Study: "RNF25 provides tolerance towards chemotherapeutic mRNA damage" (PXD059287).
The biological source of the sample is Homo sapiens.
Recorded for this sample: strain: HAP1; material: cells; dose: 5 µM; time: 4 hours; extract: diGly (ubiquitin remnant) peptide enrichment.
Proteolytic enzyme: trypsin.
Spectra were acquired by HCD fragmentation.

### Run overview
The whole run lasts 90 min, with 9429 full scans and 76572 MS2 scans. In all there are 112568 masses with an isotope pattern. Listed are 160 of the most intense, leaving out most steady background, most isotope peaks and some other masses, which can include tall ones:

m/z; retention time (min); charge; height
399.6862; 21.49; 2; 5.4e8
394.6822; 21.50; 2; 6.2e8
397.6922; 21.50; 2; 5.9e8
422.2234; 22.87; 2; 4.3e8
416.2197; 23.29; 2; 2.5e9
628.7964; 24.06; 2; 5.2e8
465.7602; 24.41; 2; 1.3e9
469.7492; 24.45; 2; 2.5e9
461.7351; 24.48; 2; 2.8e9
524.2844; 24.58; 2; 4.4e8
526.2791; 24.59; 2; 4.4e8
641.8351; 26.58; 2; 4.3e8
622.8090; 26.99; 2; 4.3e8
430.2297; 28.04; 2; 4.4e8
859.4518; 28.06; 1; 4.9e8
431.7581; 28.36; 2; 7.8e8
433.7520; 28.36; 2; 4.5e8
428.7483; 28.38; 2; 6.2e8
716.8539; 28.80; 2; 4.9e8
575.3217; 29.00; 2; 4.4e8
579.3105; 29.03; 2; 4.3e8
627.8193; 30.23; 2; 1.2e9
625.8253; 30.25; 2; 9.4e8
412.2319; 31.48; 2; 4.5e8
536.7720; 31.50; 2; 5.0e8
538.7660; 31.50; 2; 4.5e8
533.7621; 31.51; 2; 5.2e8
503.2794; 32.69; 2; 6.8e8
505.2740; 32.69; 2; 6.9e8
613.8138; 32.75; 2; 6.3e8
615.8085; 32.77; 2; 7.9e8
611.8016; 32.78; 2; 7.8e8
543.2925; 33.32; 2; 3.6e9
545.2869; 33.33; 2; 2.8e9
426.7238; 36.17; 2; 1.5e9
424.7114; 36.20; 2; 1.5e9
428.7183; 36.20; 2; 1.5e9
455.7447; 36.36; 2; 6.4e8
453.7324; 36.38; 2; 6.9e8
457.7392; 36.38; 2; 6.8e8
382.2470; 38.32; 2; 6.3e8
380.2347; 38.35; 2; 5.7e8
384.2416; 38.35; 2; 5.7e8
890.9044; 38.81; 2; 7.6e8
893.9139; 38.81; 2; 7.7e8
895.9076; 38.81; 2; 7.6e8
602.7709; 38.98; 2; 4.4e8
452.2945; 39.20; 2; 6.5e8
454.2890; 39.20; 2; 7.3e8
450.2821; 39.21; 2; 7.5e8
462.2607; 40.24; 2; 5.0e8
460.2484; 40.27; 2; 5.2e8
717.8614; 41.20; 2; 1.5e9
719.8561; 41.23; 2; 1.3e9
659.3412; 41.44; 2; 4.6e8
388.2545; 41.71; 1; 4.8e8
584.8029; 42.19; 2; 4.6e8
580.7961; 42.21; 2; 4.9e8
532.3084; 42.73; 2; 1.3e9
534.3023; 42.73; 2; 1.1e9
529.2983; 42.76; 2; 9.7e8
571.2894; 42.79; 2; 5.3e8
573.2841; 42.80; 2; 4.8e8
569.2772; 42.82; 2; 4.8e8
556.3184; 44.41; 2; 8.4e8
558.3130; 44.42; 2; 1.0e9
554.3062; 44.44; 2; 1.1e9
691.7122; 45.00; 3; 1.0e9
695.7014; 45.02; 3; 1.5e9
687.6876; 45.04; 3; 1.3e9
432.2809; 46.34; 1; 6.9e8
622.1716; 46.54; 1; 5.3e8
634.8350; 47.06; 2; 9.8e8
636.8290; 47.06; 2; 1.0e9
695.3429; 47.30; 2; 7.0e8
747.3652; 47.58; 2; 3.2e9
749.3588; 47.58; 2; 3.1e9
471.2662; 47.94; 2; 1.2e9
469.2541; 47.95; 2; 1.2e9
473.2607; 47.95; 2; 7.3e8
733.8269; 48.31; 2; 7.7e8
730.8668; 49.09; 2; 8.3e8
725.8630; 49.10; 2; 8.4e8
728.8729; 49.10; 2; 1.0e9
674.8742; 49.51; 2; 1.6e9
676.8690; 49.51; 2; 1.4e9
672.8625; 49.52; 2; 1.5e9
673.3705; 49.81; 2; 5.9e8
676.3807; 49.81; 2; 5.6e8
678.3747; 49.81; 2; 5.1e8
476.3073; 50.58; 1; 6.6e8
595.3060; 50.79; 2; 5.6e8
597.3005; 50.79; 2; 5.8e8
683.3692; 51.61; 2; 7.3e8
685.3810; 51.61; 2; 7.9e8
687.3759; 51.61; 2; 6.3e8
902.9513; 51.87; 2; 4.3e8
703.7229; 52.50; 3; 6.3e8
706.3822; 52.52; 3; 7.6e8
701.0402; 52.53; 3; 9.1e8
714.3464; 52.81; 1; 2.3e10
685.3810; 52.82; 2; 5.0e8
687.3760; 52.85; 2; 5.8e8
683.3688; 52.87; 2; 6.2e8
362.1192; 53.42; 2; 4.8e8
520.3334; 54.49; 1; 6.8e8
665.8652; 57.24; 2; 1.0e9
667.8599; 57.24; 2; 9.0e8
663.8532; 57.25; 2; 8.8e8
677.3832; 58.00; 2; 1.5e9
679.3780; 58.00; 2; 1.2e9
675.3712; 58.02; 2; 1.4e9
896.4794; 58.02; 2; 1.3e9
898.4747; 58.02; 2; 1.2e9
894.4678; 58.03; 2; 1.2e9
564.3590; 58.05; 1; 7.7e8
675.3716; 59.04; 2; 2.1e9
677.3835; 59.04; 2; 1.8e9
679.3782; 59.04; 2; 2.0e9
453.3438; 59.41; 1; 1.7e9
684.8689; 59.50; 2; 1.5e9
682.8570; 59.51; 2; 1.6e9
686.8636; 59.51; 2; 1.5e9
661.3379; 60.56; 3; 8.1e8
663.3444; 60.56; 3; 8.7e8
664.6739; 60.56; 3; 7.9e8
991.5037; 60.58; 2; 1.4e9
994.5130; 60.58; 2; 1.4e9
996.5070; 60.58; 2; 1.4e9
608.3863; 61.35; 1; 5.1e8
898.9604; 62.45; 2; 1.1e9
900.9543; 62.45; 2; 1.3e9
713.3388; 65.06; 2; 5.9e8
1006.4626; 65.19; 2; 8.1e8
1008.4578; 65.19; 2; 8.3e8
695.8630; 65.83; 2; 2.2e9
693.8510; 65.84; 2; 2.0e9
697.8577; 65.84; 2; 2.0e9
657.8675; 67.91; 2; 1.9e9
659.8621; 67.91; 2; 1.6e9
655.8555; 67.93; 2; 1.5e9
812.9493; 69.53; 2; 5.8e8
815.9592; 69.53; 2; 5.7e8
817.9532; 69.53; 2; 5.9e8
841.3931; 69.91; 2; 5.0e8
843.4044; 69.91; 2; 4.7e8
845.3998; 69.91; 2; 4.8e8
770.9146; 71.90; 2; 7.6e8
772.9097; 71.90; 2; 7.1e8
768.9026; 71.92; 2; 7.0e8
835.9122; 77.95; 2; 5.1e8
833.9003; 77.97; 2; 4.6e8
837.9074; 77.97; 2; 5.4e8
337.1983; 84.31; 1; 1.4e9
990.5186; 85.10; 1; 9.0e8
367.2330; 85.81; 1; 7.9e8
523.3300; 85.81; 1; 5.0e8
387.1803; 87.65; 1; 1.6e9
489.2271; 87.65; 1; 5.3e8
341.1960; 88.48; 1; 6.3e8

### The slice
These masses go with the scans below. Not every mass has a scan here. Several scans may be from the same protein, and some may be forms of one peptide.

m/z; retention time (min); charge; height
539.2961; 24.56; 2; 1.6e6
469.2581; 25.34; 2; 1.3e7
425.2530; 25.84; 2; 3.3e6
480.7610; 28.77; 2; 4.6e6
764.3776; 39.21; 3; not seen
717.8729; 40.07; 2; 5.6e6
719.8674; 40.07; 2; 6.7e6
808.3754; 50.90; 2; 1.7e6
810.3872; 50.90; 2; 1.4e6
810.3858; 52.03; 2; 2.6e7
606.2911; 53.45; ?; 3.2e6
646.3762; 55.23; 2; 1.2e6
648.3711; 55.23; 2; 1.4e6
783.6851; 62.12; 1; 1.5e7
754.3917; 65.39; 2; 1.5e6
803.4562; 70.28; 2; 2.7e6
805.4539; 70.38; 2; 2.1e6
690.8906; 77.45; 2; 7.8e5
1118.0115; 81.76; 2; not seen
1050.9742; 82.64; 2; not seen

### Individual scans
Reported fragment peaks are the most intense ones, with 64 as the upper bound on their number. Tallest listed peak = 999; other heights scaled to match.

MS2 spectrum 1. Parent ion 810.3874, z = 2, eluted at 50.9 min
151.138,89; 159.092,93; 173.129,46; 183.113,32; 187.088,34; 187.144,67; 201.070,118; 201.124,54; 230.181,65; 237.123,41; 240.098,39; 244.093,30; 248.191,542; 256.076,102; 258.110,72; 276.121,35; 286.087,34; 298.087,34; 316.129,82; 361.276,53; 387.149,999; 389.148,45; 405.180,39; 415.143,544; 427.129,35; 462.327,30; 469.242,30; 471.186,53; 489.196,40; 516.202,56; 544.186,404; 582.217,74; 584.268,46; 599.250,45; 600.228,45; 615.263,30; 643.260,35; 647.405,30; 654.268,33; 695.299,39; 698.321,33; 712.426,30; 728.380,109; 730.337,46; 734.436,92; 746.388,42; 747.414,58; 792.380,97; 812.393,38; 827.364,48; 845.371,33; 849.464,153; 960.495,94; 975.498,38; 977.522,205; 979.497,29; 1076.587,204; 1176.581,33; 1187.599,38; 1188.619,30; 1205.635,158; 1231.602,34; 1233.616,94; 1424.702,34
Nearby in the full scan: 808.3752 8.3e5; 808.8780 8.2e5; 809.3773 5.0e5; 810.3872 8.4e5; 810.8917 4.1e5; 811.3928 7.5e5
Peaks accounted for:
m/z 151.138: y1 +K[+4.0251]
m/z 248.191: y2 +P
m/z 361.276: y3 +I
m/z 462.327: y4 +T
m/z 647.405: y6 +GQ
m/z 734.436: y7 +S
m/z 849.464: y8 +D
m/z 977.522: y9 +Q
m/z 1076.587: y10 +V
m/z 1205.635: y11 +E
m/z 415.143: b2 +C[+125.0477]W
m/z 544.186: b3 +E
m/z 643.260: b4 +V
m/z 230.181: y2-H2O
m/z 960.495: y9-NH3
m/z 1188.619: y11-NH3
m/z 201.070: a1
m/z 387.149: a2
m/z 615.263: a4
m/z 244.093: internal-QD
m/z 316.129: internal-WE
m/z 159.092: Imm-W
Rank 1: C[+125.0477]WEVQDSGQTIPK[+4.0251] (90%)
From: mRNA export factor RAE1 (RAE1, P78406)

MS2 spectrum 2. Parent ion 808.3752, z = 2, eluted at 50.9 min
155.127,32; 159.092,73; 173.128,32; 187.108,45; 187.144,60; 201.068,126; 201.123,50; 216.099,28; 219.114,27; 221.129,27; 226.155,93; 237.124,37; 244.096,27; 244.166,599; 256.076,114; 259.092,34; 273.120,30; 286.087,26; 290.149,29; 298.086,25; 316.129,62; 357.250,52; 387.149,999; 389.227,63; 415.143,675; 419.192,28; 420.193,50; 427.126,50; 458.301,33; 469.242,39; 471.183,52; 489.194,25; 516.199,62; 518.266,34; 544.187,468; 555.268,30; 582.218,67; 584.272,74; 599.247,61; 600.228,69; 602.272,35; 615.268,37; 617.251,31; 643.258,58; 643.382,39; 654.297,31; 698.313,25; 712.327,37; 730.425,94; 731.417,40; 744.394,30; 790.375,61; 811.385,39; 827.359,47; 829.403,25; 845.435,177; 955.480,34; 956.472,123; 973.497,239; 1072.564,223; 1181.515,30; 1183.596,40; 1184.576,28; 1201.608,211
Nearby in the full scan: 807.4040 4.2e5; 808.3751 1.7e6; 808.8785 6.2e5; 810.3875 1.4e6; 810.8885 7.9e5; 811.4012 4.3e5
Relative to scan 1, the neutral mass is about 4.02 Da lighter. Recurring here: that scan's b2, b3 and b4. Moved by the same mass: scan 1's y2 to 244.166, y3 to 357.250, y4 to 458.301, y6 to 643.382, y8 to 845.435.
Peaks accounted for:
m/z 244.166: y2 +PK
m/z 357.250: y3 +I
m/z 458.301: y4 +T
m/z 643.382: y6 +GQ
m/z 845.435: y8 +DS
m/z 973.497: y9 +Q
m/z 1072.564: y10 +V
m/z 1201.608: y11 +E
m/z 415.143: b2 +C[+125.0477]W
m/z 544.187: b3 +E
m/z 643.258: b4 +V
m/z 226.155: y2-H2O
m/z 955.480: y9-H2O
m/z 956.472: y9-NH3
m/z 1183.596: y11-H2O
m/z 1184.576: y11-NH3
m/z 201.068: a1
m/z 387.149: a2
m/z 273.120: internal-SGQ
m/z 316.129: internal-WE
m/z 159.092: Imm-W
Rank 1: C[+125.0477]WEVQDSGQTIPK (90%)
From: mRNA export factor RAE1 (RAE1, P78406)

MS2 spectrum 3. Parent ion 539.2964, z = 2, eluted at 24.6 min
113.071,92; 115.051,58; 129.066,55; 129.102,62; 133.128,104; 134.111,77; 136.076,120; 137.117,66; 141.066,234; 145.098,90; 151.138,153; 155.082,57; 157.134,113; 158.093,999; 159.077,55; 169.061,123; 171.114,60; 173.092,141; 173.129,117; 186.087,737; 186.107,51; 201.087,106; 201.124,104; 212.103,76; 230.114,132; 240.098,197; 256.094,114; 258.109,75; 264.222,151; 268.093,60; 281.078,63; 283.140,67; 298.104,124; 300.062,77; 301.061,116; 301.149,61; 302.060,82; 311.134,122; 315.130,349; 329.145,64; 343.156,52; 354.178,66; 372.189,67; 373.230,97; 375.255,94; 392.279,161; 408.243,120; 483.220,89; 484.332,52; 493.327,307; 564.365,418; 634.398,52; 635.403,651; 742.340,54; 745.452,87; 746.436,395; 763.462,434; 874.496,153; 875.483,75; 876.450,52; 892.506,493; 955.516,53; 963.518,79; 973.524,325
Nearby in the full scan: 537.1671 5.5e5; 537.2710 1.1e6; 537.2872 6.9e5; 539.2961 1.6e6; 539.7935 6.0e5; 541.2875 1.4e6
Peaks accounted for:
m/z 151.138: y1 +K[+4.0251]
m/z 264.222: y2 +L
m/z 392.279: y3 +Q
m/z 493.327: y4 +T
m/z 564.365: y5 +A
m/z 635.403: y6 +A
m/z 763.462: y7 +Q
m/z 892.506: y8 +E
m/z 186.087: b2 +NA
m/z 315.130: b3 +E
m/z 133.128: y1-H2O
m/z 134.111: y1-NH3
m/z 375.255: y3-NH3
m/z 745.452: y7-H2O
m/z 746.436: y7-NH3
m/z 373.230: y7-H2O 2+
m/z 874.496: y8-H2O
m/z 875.483: y8-NH3
m/z 169.061: b2-NH3
m/z 298.104: b3-NH3
m/z 158.093: a2
m/z 145.098: internal-AT-CO
m/z 155.082: internal-AT-H2O
m/z 173.092: internal-AT
m/z 201.087: internal-AE
m/z 212.103: internal-TQ-H2O
m/z 230.114: internal-TQ
m/z 240.098: internal-EQ-H2O
m/z 258.109: internal-EQ
m/z 283.140: internal-ATQ-H2O
m/z 301.149: internal-ATQ
m/z 311.134: internal-AEQ-H2O
m/z 329.145: internal-AEQ
m/z 372.189: internal-QAAT
Rank 1: NAEQAATQLK[+4.0251] (99%)
From: Kinectin (KTN1, Q86UP2)

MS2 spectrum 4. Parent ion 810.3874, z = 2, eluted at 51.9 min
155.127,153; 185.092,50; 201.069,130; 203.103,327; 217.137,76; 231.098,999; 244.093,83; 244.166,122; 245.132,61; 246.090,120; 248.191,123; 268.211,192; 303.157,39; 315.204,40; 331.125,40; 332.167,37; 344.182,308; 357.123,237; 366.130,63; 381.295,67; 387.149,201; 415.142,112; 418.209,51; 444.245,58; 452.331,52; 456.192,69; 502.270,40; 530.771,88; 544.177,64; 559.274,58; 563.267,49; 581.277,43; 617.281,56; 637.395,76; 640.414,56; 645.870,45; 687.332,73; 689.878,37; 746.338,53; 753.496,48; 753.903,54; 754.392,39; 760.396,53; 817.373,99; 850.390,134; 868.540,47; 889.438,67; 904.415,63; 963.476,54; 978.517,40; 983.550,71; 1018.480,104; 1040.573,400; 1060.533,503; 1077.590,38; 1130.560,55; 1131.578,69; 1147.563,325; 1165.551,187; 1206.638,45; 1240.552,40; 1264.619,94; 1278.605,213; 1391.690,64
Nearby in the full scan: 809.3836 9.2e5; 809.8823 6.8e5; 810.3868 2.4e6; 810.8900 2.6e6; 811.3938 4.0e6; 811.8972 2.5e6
Peaks accounted for: -
Rank 1: no confident match

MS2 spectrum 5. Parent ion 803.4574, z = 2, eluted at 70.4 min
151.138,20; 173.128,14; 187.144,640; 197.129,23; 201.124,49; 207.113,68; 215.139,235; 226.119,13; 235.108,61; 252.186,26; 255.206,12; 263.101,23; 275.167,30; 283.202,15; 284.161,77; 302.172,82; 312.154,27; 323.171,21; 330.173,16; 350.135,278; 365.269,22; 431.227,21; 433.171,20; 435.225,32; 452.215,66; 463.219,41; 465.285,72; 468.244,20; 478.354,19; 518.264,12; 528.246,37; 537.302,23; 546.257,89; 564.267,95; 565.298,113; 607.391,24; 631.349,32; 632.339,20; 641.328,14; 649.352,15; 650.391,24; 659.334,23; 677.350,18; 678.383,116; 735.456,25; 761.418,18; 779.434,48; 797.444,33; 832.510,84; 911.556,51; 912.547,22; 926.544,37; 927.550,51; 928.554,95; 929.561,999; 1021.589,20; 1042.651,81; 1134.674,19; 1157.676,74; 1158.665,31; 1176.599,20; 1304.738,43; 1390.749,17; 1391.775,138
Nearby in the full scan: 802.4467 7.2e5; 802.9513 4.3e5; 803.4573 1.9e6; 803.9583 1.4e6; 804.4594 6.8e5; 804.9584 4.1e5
Peaks accounted for:
m/z 151.138: y1 +K[+4.0251]
m/z 252.186: y2 +T
m/z 365.269: y3 +L
m/z 478.354: y4 +I
m/z 735.456: y6 +QE
m/z 832.510: y7 +P
m/z 929.561: y8 +P
m/z 465.285: y8 2+
m/z 1042.651: y9 +I
m/z 1157.676: y10 +D
m/z 1304.738: y11 +F
m/z 1391.775: y12 +S
m/z 215.139: b2 +TI
m/z 302.172: b3 +S
m/z 564.267: b5 +FD
m/z 677.350: b6 +I
m/z 911.556: y8-H2O
m/z 197.129: b2-H2O
m/z 284.161: b3-H2O
m/z 431.227: b4-H2O
m/z 546.257: b5-H2O
m/z 659.334: b6-H2O
m/z 187.144: a2
m/z 649.352: a6
m/z 173.128: internal-IS-CO
m/z 201.124: internal-IS
m/z 207.113: internal-SF-CO
m/z 226.119: internal-PQ
m/z 235.108: internal-SF
m/z 263.101: internal-FD
m/z 323.171: internal-PPQ
m/z 350.135: internal-SFD
m/z 452.215: internal-PPQE
m/z 463.219: internal-ISFD
m/z 468.244: internal-PQEI
m/z 565.298: internal-PPQEI
m/z 678.383: internal-PPQEIL
Rank 1: TISFDIPPQEILTK[+4.0251] (99%)
From: Stomatin (STOM, P27105)

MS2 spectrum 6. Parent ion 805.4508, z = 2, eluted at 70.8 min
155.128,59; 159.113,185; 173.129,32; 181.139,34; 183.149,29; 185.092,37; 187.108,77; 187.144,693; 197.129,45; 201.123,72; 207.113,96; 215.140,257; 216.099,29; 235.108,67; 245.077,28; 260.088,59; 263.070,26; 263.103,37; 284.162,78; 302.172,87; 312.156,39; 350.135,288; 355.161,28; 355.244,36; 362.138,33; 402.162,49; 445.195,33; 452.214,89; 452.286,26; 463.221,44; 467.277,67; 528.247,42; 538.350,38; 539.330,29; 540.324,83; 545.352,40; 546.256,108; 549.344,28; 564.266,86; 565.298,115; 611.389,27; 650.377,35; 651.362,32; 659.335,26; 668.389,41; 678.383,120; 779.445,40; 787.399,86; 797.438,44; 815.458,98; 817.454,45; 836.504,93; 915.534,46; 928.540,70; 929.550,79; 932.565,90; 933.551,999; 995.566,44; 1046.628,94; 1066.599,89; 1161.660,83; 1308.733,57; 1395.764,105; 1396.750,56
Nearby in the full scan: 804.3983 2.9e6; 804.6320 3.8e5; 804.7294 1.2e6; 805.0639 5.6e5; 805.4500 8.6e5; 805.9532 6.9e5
Against scan 5, this peptide measures about 3.99 Da heavier. Recurring here: scan 5's b2, b3 and b5. Shifted by that mass, divided by the ion's charge: that scan's y1 to 155.128, y7 to 836.504, y8 to 933.551, y8 2+ to 467.277, y9 to 1046.628.
Peaks accounted for:
m/z 155.128: y1 +K[+8.0142]
m/z 611.389: y5
m/z 836.504: y7 +PQ
m/z 933.551: y8 +P
m/z 467.277: y8 2+
m/z 1046.628: y9 +I
m/z 1161.660: y10 +D
m/z 1308.733: y11 +F
m/z 1395.764: y12 +S
m/z 215.140: b2 +TI
m/z 302.172: b3 +S
m/z 564.266: b5 +FD
m/z 915.534: y8-H2O
m/z 197.129: b2-H2O
m/z 284.162: b3-H2O
m/z 546.256: b5-H2O
m/z 659.335: b6-H2O
m/z 187.144: a2
m/z 173.129: internal-IS-CO
m/z 201.123: internal-IS
m/z 207.113: internal-SF-CO
m/z 235.108: internal-SF
m/z 263.103: internal-FD
m/z 350.135: internal-SFD
m/z 355.161: internal-PQE
m/z 452.214: internal-PPQE
m/z 463.221: internal-ISFD
m/z 565.298: internal-PPQEI
m/z 678.383: internal-PPQEIL
Rank 1: TISFDIPPQEILTK[+8.0142] (99%)
From: Stomatin (STOM, P27105)

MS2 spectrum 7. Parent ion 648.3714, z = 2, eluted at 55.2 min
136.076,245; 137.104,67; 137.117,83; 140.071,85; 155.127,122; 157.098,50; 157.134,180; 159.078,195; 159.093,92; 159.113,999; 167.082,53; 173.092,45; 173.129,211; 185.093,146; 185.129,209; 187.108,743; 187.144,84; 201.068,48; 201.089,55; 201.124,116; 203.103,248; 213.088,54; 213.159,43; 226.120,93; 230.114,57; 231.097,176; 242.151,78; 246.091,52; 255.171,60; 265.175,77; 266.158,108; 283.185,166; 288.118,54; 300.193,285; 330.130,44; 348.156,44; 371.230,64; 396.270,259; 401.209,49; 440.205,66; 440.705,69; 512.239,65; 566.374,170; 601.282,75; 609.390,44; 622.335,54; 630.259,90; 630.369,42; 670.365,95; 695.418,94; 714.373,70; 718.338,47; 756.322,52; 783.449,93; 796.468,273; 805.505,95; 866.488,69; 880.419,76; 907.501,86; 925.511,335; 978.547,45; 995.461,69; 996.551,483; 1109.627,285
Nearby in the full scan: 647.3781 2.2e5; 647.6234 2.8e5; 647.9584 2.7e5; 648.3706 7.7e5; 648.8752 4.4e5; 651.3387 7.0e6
Peaks accounted for:
m/z 155.127: y1 +K[+8.0142]
m/z 283.185: y2 +Q
m/z 396.270: y3 +L
m/z 566.374: y5 +GI
m/z 695.418: y6 +E
m/z 796.468: y7 +T
m/z 925.511: y8 +E
m/z 996.551: y9 +A
m/z 1109.627: y10 +L
m/z 187.108: b2 +SV
m/z 300.193: b3 +L
m/z 371.230: b4 +A
m/z 137.117: y1-H2O
m/z 265.175: y2-H2O
m/z 266.158: y2-NH3
m/z 907.501: y8-H2O
m/z 978.547: y9-H2O
m/z 159.113: a2
m/z 157.134: internal-LA-CO
m/z 173.092: internal-AE-CO
m/z 185.129: internal-LA
m/z 201.089: internal-AE
m/z 203.103: internal-ET-CO
m/z 213.088: internal-ET-H2O
m/z 213.159: internal-VL
m/z 231.097: internal-ET
m/z 242.151: internal-LQ
m/z 288.118: internal-TEG
Rank 1: SVLAETEGILQK[+8.0142] (99%)
From: Kinectin (KTN1, Q86UP2)

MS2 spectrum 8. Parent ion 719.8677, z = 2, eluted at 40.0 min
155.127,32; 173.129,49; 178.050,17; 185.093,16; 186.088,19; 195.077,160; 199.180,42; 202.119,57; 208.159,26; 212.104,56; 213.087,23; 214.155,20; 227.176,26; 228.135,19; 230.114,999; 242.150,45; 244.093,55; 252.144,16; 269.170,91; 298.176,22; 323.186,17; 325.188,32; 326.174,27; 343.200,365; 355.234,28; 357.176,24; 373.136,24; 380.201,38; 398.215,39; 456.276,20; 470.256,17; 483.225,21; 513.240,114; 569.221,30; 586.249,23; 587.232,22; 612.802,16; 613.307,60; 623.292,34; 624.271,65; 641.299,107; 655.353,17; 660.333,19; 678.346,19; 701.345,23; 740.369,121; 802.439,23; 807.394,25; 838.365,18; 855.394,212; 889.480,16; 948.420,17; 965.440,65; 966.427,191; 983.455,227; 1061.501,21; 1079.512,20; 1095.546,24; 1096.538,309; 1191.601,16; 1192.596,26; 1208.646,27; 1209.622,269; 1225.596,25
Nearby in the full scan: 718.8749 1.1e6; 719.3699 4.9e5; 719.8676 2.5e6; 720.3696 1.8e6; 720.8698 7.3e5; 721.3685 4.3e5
Peaks accounted for:
m/z 155.127: y1 +K[+8.0142]
m/z 269.170: y2 +N
m/z 398.215: y3 +E
m/z 513.240: y4 +D
m/z 641.299: y5 +Q
m/z 740.369: y6 +V
m/z 855.394: y7 +D
m/z 983.455: y8 +Q
m/z 1096.538: y9 +L
m/z 1209.622: y10 +L
m/z 230.114: b2 +TQ
m/z 343.200: b3 +L
m/z 252.144: y2-NH3
m/z 380.201: y3-H2O
m/z 623.292: y5-H2O
m/z 624.271: y5-NH3
m/z 838.365: y7-NH3
m/z 965.440: y8-H2O
m/z 966.427: y8-NH3
m/z 483.225: y8-H2O 2+
m/z 1079.512: y9-NH3
m/z 1191.601: y10-H2O
m/z 1192.596: y10-NH3
m/z 660.333: y11-H2O 2+
m/z 212.104: b2-H2O
m/z 213.087: b2-NH3
m/z 325.188: b3-H2O
m/z 326.174: b3-NH3
m/z 202.119: a2
m/z 199.180: internal-LL-CO
m/z 214.155: internal-QL-CO
m/z 227.176: internal-LL
m/z 228.135: internal-VQ
m/z 242.150: internal-QL
m/z 244.093: internal-QD
m/z 355.234: internal-QLL
m/z 357.176: internal-LQD
m/z 373.136: internal-QDE
Rank 1: TQLLQDVQDENK[+8.0142] (99%)
From: Kinectin (KTN1, Q86UP2)

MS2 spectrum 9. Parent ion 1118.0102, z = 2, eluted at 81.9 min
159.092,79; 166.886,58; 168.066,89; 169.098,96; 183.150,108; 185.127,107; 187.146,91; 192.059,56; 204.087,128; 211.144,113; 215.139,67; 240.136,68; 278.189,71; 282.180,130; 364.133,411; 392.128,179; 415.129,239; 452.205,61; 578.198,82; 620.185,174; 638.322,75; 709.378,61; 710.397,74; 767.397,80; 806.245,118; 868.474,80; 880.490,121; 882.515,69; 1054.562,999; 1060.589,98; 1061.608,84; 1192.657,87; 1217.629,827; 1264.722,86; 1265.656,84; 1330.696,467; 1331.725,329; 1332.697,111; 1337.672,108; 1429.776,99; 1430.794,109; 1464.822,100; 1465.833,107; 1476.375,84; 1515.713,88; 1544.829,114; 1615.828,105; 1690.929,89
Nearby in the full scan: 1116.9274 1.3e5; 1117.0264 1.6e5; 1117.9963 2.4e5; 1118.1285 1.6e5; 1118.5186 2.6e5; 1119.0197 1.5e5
Peaks accounted for:
m/z 185.127: y1 +R[+10.0083]
m/z 1054.562: y10
m/z 1217.629: y11 +Y
m/z 1330.696: y12 +I
m/z 1429.776: y13 +V
m/z 1544.829: y14 +D
m/z 1615.828: y15 +A
m/z 392.128: b2 +C[+125.0477]Y
m/z 620.185: b3 +C[+125.0477]
m/z 806.245: b5 +AD
m/z 364.133: a2
m/z 415.129: internal-C[+125.0477]AD
Rank 1: C[+125.0477]YC[+125.0477]ADVIYPMAVVATAER[+10.0083] (90%)
From: mRNA export factor RAE1 (RAE1, P78406)

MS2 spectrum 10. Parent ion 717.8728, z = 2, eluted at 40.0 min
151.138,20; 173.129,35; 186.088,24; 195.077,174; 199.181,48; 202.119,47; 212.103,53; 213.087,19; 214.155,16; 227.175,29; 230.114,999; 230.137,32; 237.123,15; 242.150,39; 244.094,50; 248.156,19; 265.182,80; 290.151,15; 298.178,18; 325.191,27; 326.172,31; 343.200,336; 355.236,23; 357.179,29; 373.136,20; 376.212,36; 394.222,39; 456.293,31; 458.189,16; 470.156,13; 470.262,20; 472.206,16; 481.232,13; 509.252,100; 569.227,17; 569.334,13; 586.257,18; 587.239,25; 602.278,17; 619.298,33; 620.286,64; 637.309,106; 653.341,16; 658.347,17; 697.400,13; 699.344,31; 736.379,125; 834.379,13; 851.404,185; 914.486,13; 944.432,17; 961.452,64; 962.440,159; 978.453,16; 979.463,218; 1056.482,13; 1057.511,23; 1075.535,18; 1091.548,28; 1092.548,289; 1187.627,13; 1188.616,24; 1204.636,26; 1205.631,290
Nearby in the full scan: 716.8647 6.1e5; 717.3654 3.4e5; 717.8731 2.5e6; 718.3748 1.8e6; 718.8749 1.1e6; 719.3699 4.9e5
Compared with scan 8, the neutral mass is about 3.99 Da lighter. Recurring here: scan 8's b2 and b3. Shifted by that mass: that scan's y1 to 151.138, y2 to 265.182, y3 to 394.222, y4 to 509.252, y5 to 637.309.
Peaks accounted for:
m/z 151.138: y1 +K[+4.0251]
m/z 265.182: y2 +N
m/z 394.222: y3 +E
m/z 509.252: y4 +D
m/z 637.309: y5 +Q
m/z 736.379: y6 +V
m/z 851.404: y7 +D
m/z 979.463: y8 +Q
m/z 1092.548: y9 +L
m/z 1205.631: y10 +L
m/z 230.114: b2 +TQ
m/z 343.200: b3 +L
m/z 248.156: y2-NH3
m/z 376.212: y3-H2O
m/z 619.298: y5-H2O
m/z 620.286: y5-NH3
m/z 834.379: y7-NH3
m/z 961.452: y8-H2O
m/z 962.440: y8-NH3
m/z 481.232: y8-H2O 2+
m/z 1187.627: y10-H2O
m/z 1188.616: y10-NH3
m/z 658.347: y11-H2O 2+
m/z 212.103: b2-H2O
m/z 213.087: b2-NH3
m/z 325.191: b3-H2O
m/z 326.172: b3-NH3
m/z 202.119: a2
m/z 199.181: internal-LL-CO
m/z 214.155: internal-QL-CO
m/z 227.175: internal-LL
m/z 242.150: internal-QL
m/z 244.094: internal-QD
m/z 355.236: internal-QLL
m/z 357.179: internal-LQD
m/z 373.136: internal-QDE
m/z 458.189: internal-DVQD
m/z 470.262: internal-LLQD
m/z 472.206: internal-VQDE
Rank 1: TQLLQDVQDENK[+4.0251] (99%)
From: Kinectin (KTN1, Q86UP2)

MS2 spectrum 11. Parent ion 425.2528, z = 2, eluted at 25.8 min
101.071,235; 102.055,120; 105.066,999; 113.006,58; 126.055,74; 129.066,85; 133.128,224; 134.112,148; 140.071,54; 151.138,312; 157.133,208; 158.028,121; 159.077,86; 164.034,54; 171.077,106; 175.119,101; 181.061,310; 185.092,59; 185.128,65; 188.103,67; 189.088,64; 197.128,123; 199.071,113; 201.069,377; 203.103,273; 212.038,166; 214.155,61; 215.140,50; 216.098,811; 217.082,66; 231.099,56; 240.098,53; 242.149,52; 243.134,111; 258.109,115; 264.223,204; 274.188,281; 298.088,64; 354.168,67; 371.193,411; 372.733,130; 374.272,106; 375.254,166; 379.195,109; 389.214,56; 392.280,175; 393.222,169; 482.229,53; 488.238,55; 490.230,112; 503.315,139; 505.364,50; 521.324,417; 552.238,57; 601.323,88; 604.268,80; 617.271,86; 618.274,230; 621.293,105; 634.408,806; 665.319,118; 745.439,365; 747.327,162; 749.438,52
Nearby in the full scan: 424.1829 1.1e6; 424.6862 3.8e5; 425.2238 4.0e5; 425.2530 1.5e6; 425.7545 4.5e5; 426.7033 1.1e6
Peaks accounted for:
m/z 151.138: y1 +K[+4.0251]
m/z 264.223: y2 +L
m/z 392.280: y3 +Q
m/z 521.324: y4 +E
m/z 634.408: y5 +I
m/z 216.098: b2 +SQ
m/z 133.128: y1-H2O
m/z 134.112: y1-NH3
m/z 374.272: y3-H2O
m/z 375.254: y3-NH3
m/z 503.315: y4-H2O
m/z 745.439: y6-NH3
m/z 372.733: y6-H2O 2+
m/z 199.071: b2-NH3
m/z 188.103: a2
m/z 371.193: internal-QIE
m/z 101.071: Imm-Q
m/z 102.055: Imm-E
Rank 1: SQIEQLK[+4.0251] (99%)
From: Kinectin (KTN1, Q86UP2)

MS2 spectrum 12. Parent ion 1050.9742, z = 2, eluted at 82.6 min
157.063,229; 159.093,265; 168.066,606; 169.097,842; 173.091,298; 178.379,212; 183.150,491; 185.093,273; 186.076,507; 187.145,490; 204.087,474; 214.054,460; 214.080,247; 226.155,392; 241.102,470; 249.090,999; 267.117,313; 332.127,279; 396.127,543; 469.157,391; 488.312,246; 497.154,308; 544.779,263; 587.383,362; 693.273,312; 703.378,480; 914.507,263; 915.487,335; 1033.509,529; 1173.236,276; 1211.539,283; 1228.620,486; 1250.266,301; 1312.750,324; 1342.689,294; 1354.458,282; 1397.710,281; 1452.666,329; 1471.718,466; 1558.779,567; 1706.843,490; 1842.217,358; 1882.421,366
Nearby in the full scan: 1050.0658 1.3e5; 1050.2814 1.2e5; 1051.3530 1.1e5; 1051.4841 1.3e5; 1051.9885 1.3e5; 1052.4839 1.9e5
Peaks accounted for:
m/z 488.312: y4
m/z 587.383: y5 +V
m/z 914.507: y7 +C[+125.0477]V
m/z 1342.689: y11
m/z 1471.718: y12 +E
m/z 1558.779: y13 +S
m/z 249.090: b2 +TM[+15.9949]
m/z 396.127: b3 +M[+15.9949]
m/z 185.093: b2-CH4SO
m/z 332.127: b3-CH4SO
Rank 1: TM[+15.9949]M[+15.9949]FSEDEALC[+125.0477]VVDLLK (90%)
From: Kinectin (KTN1, Q86UP2)

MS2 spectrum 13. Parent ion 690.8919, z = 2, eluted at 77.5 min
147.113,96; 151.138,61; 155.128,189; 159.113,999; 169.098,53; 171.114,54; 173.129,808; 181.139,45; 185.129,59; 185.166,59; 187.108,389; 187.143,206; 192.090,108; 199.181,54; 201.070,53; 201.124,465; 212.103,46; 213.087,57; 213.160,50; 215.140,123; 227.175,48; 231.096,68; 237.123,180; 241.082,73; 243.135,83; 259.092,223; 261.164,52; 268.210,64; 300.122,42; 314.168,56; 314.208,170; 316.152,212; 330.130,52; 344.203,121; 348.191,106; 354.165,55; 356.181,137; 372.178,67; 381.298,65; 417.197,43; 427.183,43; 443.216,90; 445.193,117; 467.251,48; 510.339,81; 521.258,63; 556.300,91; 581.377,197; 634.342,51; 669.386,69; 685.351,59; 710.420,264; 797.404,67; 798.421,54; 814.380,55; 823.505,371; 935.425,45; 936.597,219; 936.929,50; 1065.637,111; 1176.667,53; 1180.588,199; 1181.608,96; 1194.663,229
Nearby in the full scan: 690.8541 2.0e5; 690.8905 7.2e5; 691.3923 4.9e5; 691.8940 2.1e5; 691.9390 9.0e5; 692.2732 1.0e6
Peaks accounted for:
m/z 155.128: y1 +K[+8.0142]
m/z 268.210: y2 +L
m/z 381.298: y3 +L
m/z 510.339: y4 +E
m/z 581.377: y5 +A
m/z 710.420: y6 +E
m/z 823.505: y7 +L
m/z 936.597: y8 +L
m/z 1065.637: y9 +E
m/z 1194.663: y10 +E
m/z 187.108: b2 +SV
m/z 316.152: b3 +E
m/z 445.193: b4 +E
m/z 1176.667: y10-H2O
m/z 169.098: b2-H2O
m/z 427.183: b4-H2O
m/z 159.113: a2
m/z 417.197: a4
m/z 199.181: internal-LL-CO
m/z 215.140: internal-EL-CO
m/z 227.175: internal-LL
m/z 231.096: internal-EE-CO
m/z 241.082: internal-EE-H2O
m/z 243.135: internal-EL
m/z 259.092: internal-EE
m/z 330.130: internal-EAE
m/z 354.165: internal-EEL-H2O
m/z 372.178: internal-EEL
m/z 443.216: internal-LEAE
Rank 1: SVEELLEAELLK[+8.0142] (99%)
From: Kinectin (KTN1, Q86UP2)

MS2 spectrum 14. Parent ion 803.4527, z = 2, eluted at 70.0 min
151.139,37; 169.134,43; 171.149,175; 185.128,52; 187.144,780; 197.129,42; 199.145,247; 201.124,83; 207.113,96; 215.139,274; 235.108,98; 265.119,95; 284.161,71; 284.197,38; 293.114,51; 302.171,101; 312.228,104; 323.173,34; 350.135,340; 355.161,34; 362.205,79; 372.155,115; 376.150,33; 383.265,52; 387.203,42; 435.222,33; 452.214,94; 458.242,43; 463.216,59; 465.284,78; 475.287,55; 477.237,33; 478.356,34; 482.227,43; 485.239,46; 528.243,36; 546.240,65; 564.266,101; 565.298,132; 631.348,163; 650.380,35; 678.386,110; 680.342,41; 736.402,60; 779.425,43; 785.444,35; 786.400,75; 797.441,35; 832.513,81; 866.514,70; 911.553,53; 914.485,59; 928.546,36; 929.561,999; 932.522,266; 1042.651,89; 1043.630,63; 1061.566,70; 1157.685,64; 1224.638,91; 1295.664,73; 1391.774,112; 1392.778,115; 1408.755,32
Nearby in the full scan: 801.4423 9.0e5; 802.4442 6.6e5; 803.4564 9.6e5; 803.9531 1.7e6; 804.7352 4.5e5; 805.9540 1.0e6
Same precursor as scan 5 and at about the same time. Recurring here: that scan's y1, y4, y7, y8, y8 2+, y9, y10 and y12.
Peaks accounted for:
m/z 151.139: y1 +K[+4.0251]
m/z 478.356: y4 +ILT
m/z 832.513: y7 +PQE
m/z 929.561: y8 +P
m/z 465.284: y8 2+
m/z 1042.651: y9 +I
m/z 1157.685: y10 +D
m/z 1391.774: y12 +SF
m/z 215.139: b2 +TI
m/z 302.171: b3 +S
m/z 564.266: b5 +FD
m/z 911.553: y8-H2O
m/z 197.129: b2-H2O
m/z 284.161: b3-H2O
m/z 187.144: a2
m/z 201.124: internal-IS
m/z 207.113: internal-SF-CO
m/z 235.108: internal-SF
m/z 323.173: internal-PPQ
m/z 350.135: internal-SFD
m/z 355.161: internal-PQE
m/z 452.214: internal-PPQE
m/z 463.216: internal-ISFD
m/z 565.298: internal-PPQEI
m/z 678.386: internal-PPQEIL
m/z 1392.778: y12 13C
Rank 1: TISFDIPPQEILTK[+4.0251] (99%)
From: Stomatin (STOM, P27105)

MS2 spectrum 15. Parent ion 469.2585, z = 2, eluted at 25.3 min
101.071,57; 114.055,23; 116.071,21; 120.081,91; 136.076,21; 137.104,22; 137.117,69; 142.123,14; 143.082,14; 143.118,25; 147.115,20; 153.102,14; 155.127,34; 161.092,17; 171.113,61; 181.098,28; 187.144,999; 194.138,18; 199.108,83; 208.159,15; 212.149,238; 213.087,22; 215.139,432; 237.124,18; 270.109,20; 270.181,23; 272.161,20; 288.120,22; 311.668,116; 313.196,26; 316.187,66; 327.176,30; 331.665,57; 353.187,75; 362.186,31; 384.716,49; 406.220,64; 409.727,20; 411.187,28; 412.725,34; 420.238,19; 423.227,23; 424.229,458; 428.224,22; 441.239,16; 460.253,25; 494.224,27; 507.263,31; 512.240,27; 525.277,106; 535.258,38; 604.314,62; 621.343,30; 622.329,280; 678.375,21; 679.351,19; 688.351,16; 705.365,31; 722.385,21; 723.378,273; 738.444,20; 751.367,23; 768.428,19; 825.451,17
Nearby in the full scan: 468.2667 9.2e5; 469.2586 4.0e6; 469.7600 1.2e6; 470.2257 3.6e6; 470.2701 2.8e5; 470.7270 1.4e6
Peaks accounted for:
m/z 155.127: y1 +K[+8.0142]
m/z 212.149: y2 +G
m/z 327.176: y3 +D
m/z 424.229: y4 +P
m/z 525.277: y5 +T
m/z 622.329: y6 +P
m/z 311.668: y6 2+
m/z 723.378: y7 +T
m/z 215.139: b2 +TL
m/z 316.187: b3 +T
m/z 137.117: y1-H2O
m/z 194.138: y2-H2O
m/z 406.220: y4-H2O
m/z 507.263: y5-H2O
m/z 604.314: y6-H2O
m/z 705.365: y7-H2O
m/z 353.187: y7-H2O 2+
m/z 409.727: y8-H2O 2+
m/z 187.144: a2
m/z 460.253: precursor-H2O 2+
m/z 171.113: internal-TP-CO
m/z 181.098: internal-TP-H2O
m/z 199.108: internal-TP
m/z 213.087: internal-PD
m/z 270.109: internal-PDG
m/z 411.187: internal-PTPD
Rank 1: TLTPTPDGK[+8.0142] (99%)
From: Rho guanine nucleotide exchange factor 1 (ARHGEF1, Q92888)

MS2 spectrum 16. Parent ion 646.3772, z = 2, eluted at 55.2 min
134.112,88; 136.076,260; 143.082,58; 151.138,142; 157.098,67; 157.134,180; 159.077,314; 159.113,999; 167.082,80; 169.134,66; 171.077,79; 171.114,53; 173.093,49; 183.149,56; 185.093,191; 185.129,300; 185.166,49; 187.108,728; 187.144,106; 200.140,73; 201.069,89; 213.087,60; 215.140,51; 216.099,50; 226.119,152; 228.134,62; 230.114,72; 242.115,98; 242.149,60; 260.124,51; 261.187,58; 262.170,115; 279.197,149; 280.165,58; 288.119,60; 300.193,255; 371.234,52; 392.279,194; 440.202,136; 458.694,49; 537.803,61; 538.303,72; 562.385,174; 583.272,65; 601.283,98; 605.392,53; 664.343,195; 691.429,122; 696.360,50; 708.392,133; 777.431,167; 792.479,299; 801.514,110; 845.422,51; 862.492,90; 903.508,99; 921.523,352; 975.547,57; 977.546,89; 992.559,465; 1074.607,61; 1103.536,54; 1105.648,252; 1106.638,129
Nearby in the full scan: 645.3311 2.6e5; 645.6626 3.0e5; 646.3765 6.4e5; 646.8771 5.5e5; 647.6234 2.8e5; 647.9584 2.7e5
Compared with scan 7, the neutral mass is about 3.99 Da lighter. Recurring here: scan 7's b2, b3 and b4. Shifted by that mass: scan 7's y1 to 151.138, y2 to 279.197, y3 to 392.279, y5 to 562.385, y6 to 691.429.
Peaks accounted for:
m/z 151.138: y1 +K[+4.0251]
m/z 279.197: y2 +Q
m/z 392.279: y3 +L
m/z 562.385: y5 +GI
m/z 691.429: y6 +E
m/z 792.479: y7 +T
m/z 921.523: y8 +E
m/z 992.559: y9 +A
m/z 1105.648: y10 +L
m/z 187.108: b2 +SV
m/z 300.193: b3 +L
m/z 371.234: b4 +A
m/z 134.112: y1-NH3
m/z 261.187: y2-H2O
m/z 262.170: y2-NH3
m/z 903.508: y8-H2O
m/z 159.113: a2
m/z 157.134: internal-LA-CO
m/z 171.114: internal-GI
m/z 185.129: internal-LA
m/z 242.149: internal-LQ
m/z 288.119: internal-TEG
Rank 1: SVLAETEGILQK[+4.0251] (99%)
From: Kinectin (KTN1, Q86UP2)

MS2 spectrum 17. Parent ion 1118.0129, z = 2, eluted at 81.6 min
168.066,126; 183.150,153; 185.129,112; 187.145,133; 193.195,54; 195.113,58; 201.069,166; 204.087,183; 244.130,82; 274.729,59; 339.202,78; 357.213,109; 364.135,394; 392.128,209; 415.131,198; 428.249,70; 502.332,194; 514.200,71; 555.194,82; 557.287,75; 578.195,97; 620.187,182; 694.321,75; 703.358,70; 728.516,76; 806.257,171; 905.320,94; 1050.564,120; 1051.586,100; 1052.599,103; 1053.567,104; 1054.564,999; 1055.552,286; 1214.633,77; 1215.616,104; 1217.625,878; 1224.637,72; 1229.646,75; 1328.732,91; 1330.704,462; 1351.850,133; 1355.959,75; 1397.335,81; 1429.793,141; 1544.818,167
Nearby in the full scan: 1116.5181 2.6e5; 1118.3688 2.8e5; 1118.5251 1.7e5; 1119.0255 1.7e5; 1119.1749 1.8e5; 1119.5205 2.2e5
The same precursor as scan 9 and at about the same time. Shared peaks include scan 9's b3, b5, y1, y10, y11, y12, y13 and y14.
Peaks accounted for:
m/z 185.129: y1 +R[+10.0083]
m/z 557.287: y5
m/z 1054.564: y10
m/z 1217.625: y11 +Y
m/z 1330.704: y12 +I
m/z 1429.793: y13 +V
m/z 1544.818: y14 +D
m/z 392.128: b2 +C[+125.0477]Y
m/z 620.187: b3 +C[+125.0477]
m/z 806.257: b5 +AD
m/z 905.320: b6 +V
m/z 201.069: a1
m/z 364.135: a2
m/z 244.130: internal-ATA
m/z 415.131: internal-C[+125.0477]AD
m/z 514.200: internal-C[+125.0477]ADV
m/z 578.195: internal-YC[+125.0477]AD
Rank 1: C[+125.0477]YC[+125.0477]ADVIYPMAVVATAER[+10.0083] (90%)
From: mRNA export factor RAE1 (RAE1, P78406)

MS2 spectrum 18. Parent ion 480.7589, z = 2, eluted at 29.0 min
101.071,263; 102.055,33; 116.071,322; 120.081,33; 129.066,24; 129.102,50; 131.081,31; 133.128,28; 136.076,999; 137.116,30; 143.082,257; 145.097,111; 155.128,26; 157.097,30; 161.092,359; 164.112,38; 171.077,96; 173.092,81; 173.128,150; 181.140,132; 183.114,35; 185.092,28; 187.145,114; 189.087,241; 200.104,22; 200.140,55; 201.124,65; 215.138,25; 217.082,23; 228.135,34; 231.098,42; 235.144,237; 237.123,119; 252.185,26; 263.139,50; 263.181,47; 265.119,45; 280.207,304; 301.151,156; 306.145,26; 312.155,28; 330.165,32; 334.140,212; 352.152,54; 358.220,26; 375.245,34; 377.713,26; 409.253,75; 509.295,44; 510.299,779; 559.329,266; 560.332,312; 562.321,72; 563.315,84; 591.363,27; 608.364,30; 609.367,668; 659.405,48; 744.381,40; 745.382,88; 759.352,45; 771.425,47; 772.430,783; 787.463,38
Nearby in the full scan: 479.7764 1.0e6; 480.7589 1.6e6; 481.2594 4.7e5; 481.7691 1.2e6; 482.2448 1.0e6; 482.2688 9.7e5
Peaks accounted for:
m/z 181.140: y1 +R[+6.0201]
m/z 280.207: y2 +V
m/z 409.253: y3 +E
m/z 510.299: y4 +T
m/z 609.367: y5 +V
m/z 772.430: y6 +Y
m/z 189.087: b2 +ST
m/z 352.152: b3 +Y
m/z 164.112: y1-NH3
m/z 263.181: y2-NH3
m/z 591.363: y5-H2O
m/z 377.713: y6-H2O 2+
m/z 171.077: b2-H2O
m/z 334.140: b3-H2O
m/z 161.092: a2
m/z 173.128: internal-VT-CO
m/z 183.114: internal-VT-H2O
m/z 201.124: internal-VT
m/z 231.098: internal-TE
m/z 235.144: internal-YV-CO
m/z 237.123: internal-TY-CO
m/z 263.139: internal-YV
m/z 265.119: internal-TY
m/z 312.155: internal-VTE-H2O
m/z 330.165: internal-VTE
m/z 102.055: Imm-E
m/z 136.076: Imm-Y
Rank 1: STYVTEVR[+6.0201] (99%)
From: Kinectin (KTN1, Q86UP2)

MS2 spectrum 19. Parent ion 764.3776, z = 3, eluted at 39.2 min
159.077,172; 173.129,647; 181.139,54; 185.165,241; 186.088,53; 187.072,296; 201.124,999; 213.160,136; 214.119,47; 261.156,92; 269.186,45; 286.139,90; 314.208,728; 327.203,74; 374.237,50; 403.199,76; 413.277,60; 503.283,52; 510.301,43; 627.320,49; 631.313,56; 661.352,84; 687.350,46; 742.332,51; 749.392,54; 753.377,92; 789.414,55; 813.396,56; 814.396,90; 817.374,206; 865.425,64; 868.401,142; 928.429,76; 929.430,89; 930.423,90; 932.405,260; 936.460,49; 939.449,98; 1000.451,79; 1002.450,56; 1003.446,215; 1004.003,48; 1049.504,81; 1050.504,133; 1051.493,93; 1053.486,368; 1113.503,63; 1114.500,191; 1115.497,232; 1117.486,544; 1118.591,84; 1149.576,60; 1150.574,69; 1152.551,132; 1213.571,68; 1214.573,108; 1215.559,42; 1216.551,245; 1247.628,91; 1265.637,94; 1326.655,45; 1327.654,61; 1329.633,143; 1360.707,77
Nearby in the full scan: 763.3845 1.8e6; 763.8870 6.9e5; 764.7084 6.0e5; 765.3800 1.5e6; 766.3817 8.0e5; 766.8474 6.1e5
Peaks accounted for:
m/z 261.156: y2 +NK
m/z 374.237: y3 +L
m/z 503.283: y4 +E
m/z 661.352: y6 +SA
m/z 789.414: y7 +Q
m/z 1118.591: y9 +SK[+114.0429]
m/z 1247.628: y10 +E
m/z 1360.707: y11 +L
m/z 187.072: b2 +DA
m/z 286.139: b3 +V
m/z 159.077: a2
Rank 1: DAVSNTTNQLESK[+114.0429]QSAELNK (90%)
From: Kinectin (KTN1, Q86UP2)

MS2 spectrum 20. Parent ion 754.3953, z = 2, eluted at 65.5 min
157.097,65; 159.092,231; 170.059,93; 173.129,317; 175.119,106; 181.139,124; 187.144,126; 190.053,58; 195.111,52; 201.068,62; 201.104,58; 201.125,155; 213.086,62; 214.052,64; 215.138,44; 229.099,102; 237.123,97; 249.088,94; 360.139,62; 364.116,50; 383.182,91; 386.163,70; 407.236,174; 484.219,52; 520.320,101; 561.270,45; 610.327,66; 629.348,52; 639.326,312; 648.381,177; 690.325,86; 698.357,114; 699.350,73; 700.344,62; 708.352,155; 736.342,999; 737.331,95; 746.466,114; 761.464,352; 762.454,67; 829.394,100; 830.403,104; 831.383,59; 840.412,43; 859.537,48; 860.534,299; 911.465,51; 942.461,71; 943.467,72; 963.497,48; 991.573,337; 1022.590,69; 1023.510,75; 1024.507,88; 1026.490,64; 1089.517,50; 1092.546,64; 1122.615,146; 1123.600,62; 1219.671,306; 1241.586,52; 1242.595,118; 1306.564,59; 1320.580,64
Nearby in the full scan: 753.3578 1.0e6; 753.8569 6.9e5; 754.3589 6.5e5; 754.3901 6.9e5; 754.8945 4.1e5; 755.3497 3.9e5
Peaks accounted for:
m/z 181.139: y1 +R[+6.0201]
m/z 407.236: y3 +PE
m/z 520.320: y4 +L
m/z 648.381: y5 +Q
m/z 761.464: y6 +L
m/z 860.534: y7 +V
m/z 991.573: y8 +M
m/z 1122.615: y9 +M
m/z 1219.671: y10 +P
m/z 386.163: b4
Rank 1: SSNPMMVLQLPER[+6.0201] (90%)
From: mRNA export factor RAE1 (RAE1, P78406)

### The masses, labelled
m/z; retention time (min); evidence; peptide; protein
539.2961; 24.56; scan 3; NAEQAATQLK[+4.0251]; KTN1
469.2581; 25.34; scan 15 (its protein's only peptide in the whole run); TLTPTPDGK[+8.0142]; ARHGEF1 (rests on one peptide)
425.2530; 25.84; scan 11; SQIEQLK[+4.0251]; KTN1
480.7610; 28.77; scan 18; STYVTEVR[+6.0201]; KTN1
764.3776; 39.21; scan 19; DAVSNTTNQLESK[+114.0429]QSAELNK; KTN1
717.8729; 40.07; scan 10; TQLLQDVQDENK[+4.0251]; KTN1
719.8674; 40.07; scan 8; TQLLQDVQDENK[+8.0142]; KTN1
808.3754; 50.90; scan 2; C[+125.0477]WEVQDSGQTIPK; RAE1
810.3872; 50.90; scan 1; C[+125.0477]WEVQDSGQTIPK[+4.0251]; RAE1
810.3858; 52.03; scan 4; no label; -
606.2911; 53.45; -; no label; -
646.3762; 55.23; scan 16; SVLAETEGILQK[+4.0251]; KTN1
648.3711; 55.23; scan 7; SVLAETEGILQK[+8.0142]; KTN1
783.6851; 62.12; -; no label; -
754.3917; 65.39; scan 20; SSNPMMVLQLPER[+6.0201]; RAE1
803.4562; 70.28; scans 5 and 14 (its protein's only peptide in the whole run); TISFDIPPQEILTK[+4.0251]; STOM (rests on one peptide)
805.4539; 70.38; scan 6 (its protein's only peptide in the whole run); TISFDIPPQEILTK[+8.0142]; STOM (rests on one peptide)
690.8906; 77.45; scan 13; SVEELLEAELLK[+8.0142]; KTN1
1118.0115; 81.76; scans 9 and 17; C[+125.0477]YC[+125.0477]ADVIYPMAVVATAER[+10.0083]; RAE1
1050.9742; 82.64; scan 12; TM[+15.9949]M[+15.9949]FSEDEALC[+125.0477]VVDLLK; KTN1

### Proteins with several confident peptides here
- Scans 1, 2, 9, 17 and 20: 3 peptides of mRNA export factor RAE1 (RAE1, P78406). These scans cover residues 68-80 and 160-190 of its 368 residues.
- Scans 3, 7, 8, 10, 11, 12, 13, 16, 18 and 19: 8 peptides of Kinectin (KTN1, Q86UP2). These scans cover residues 293-309, 431-450, 478-487, 812-823, 960-971, 975-981, 1141-1152 and 1221-1228 of its 1357 residues.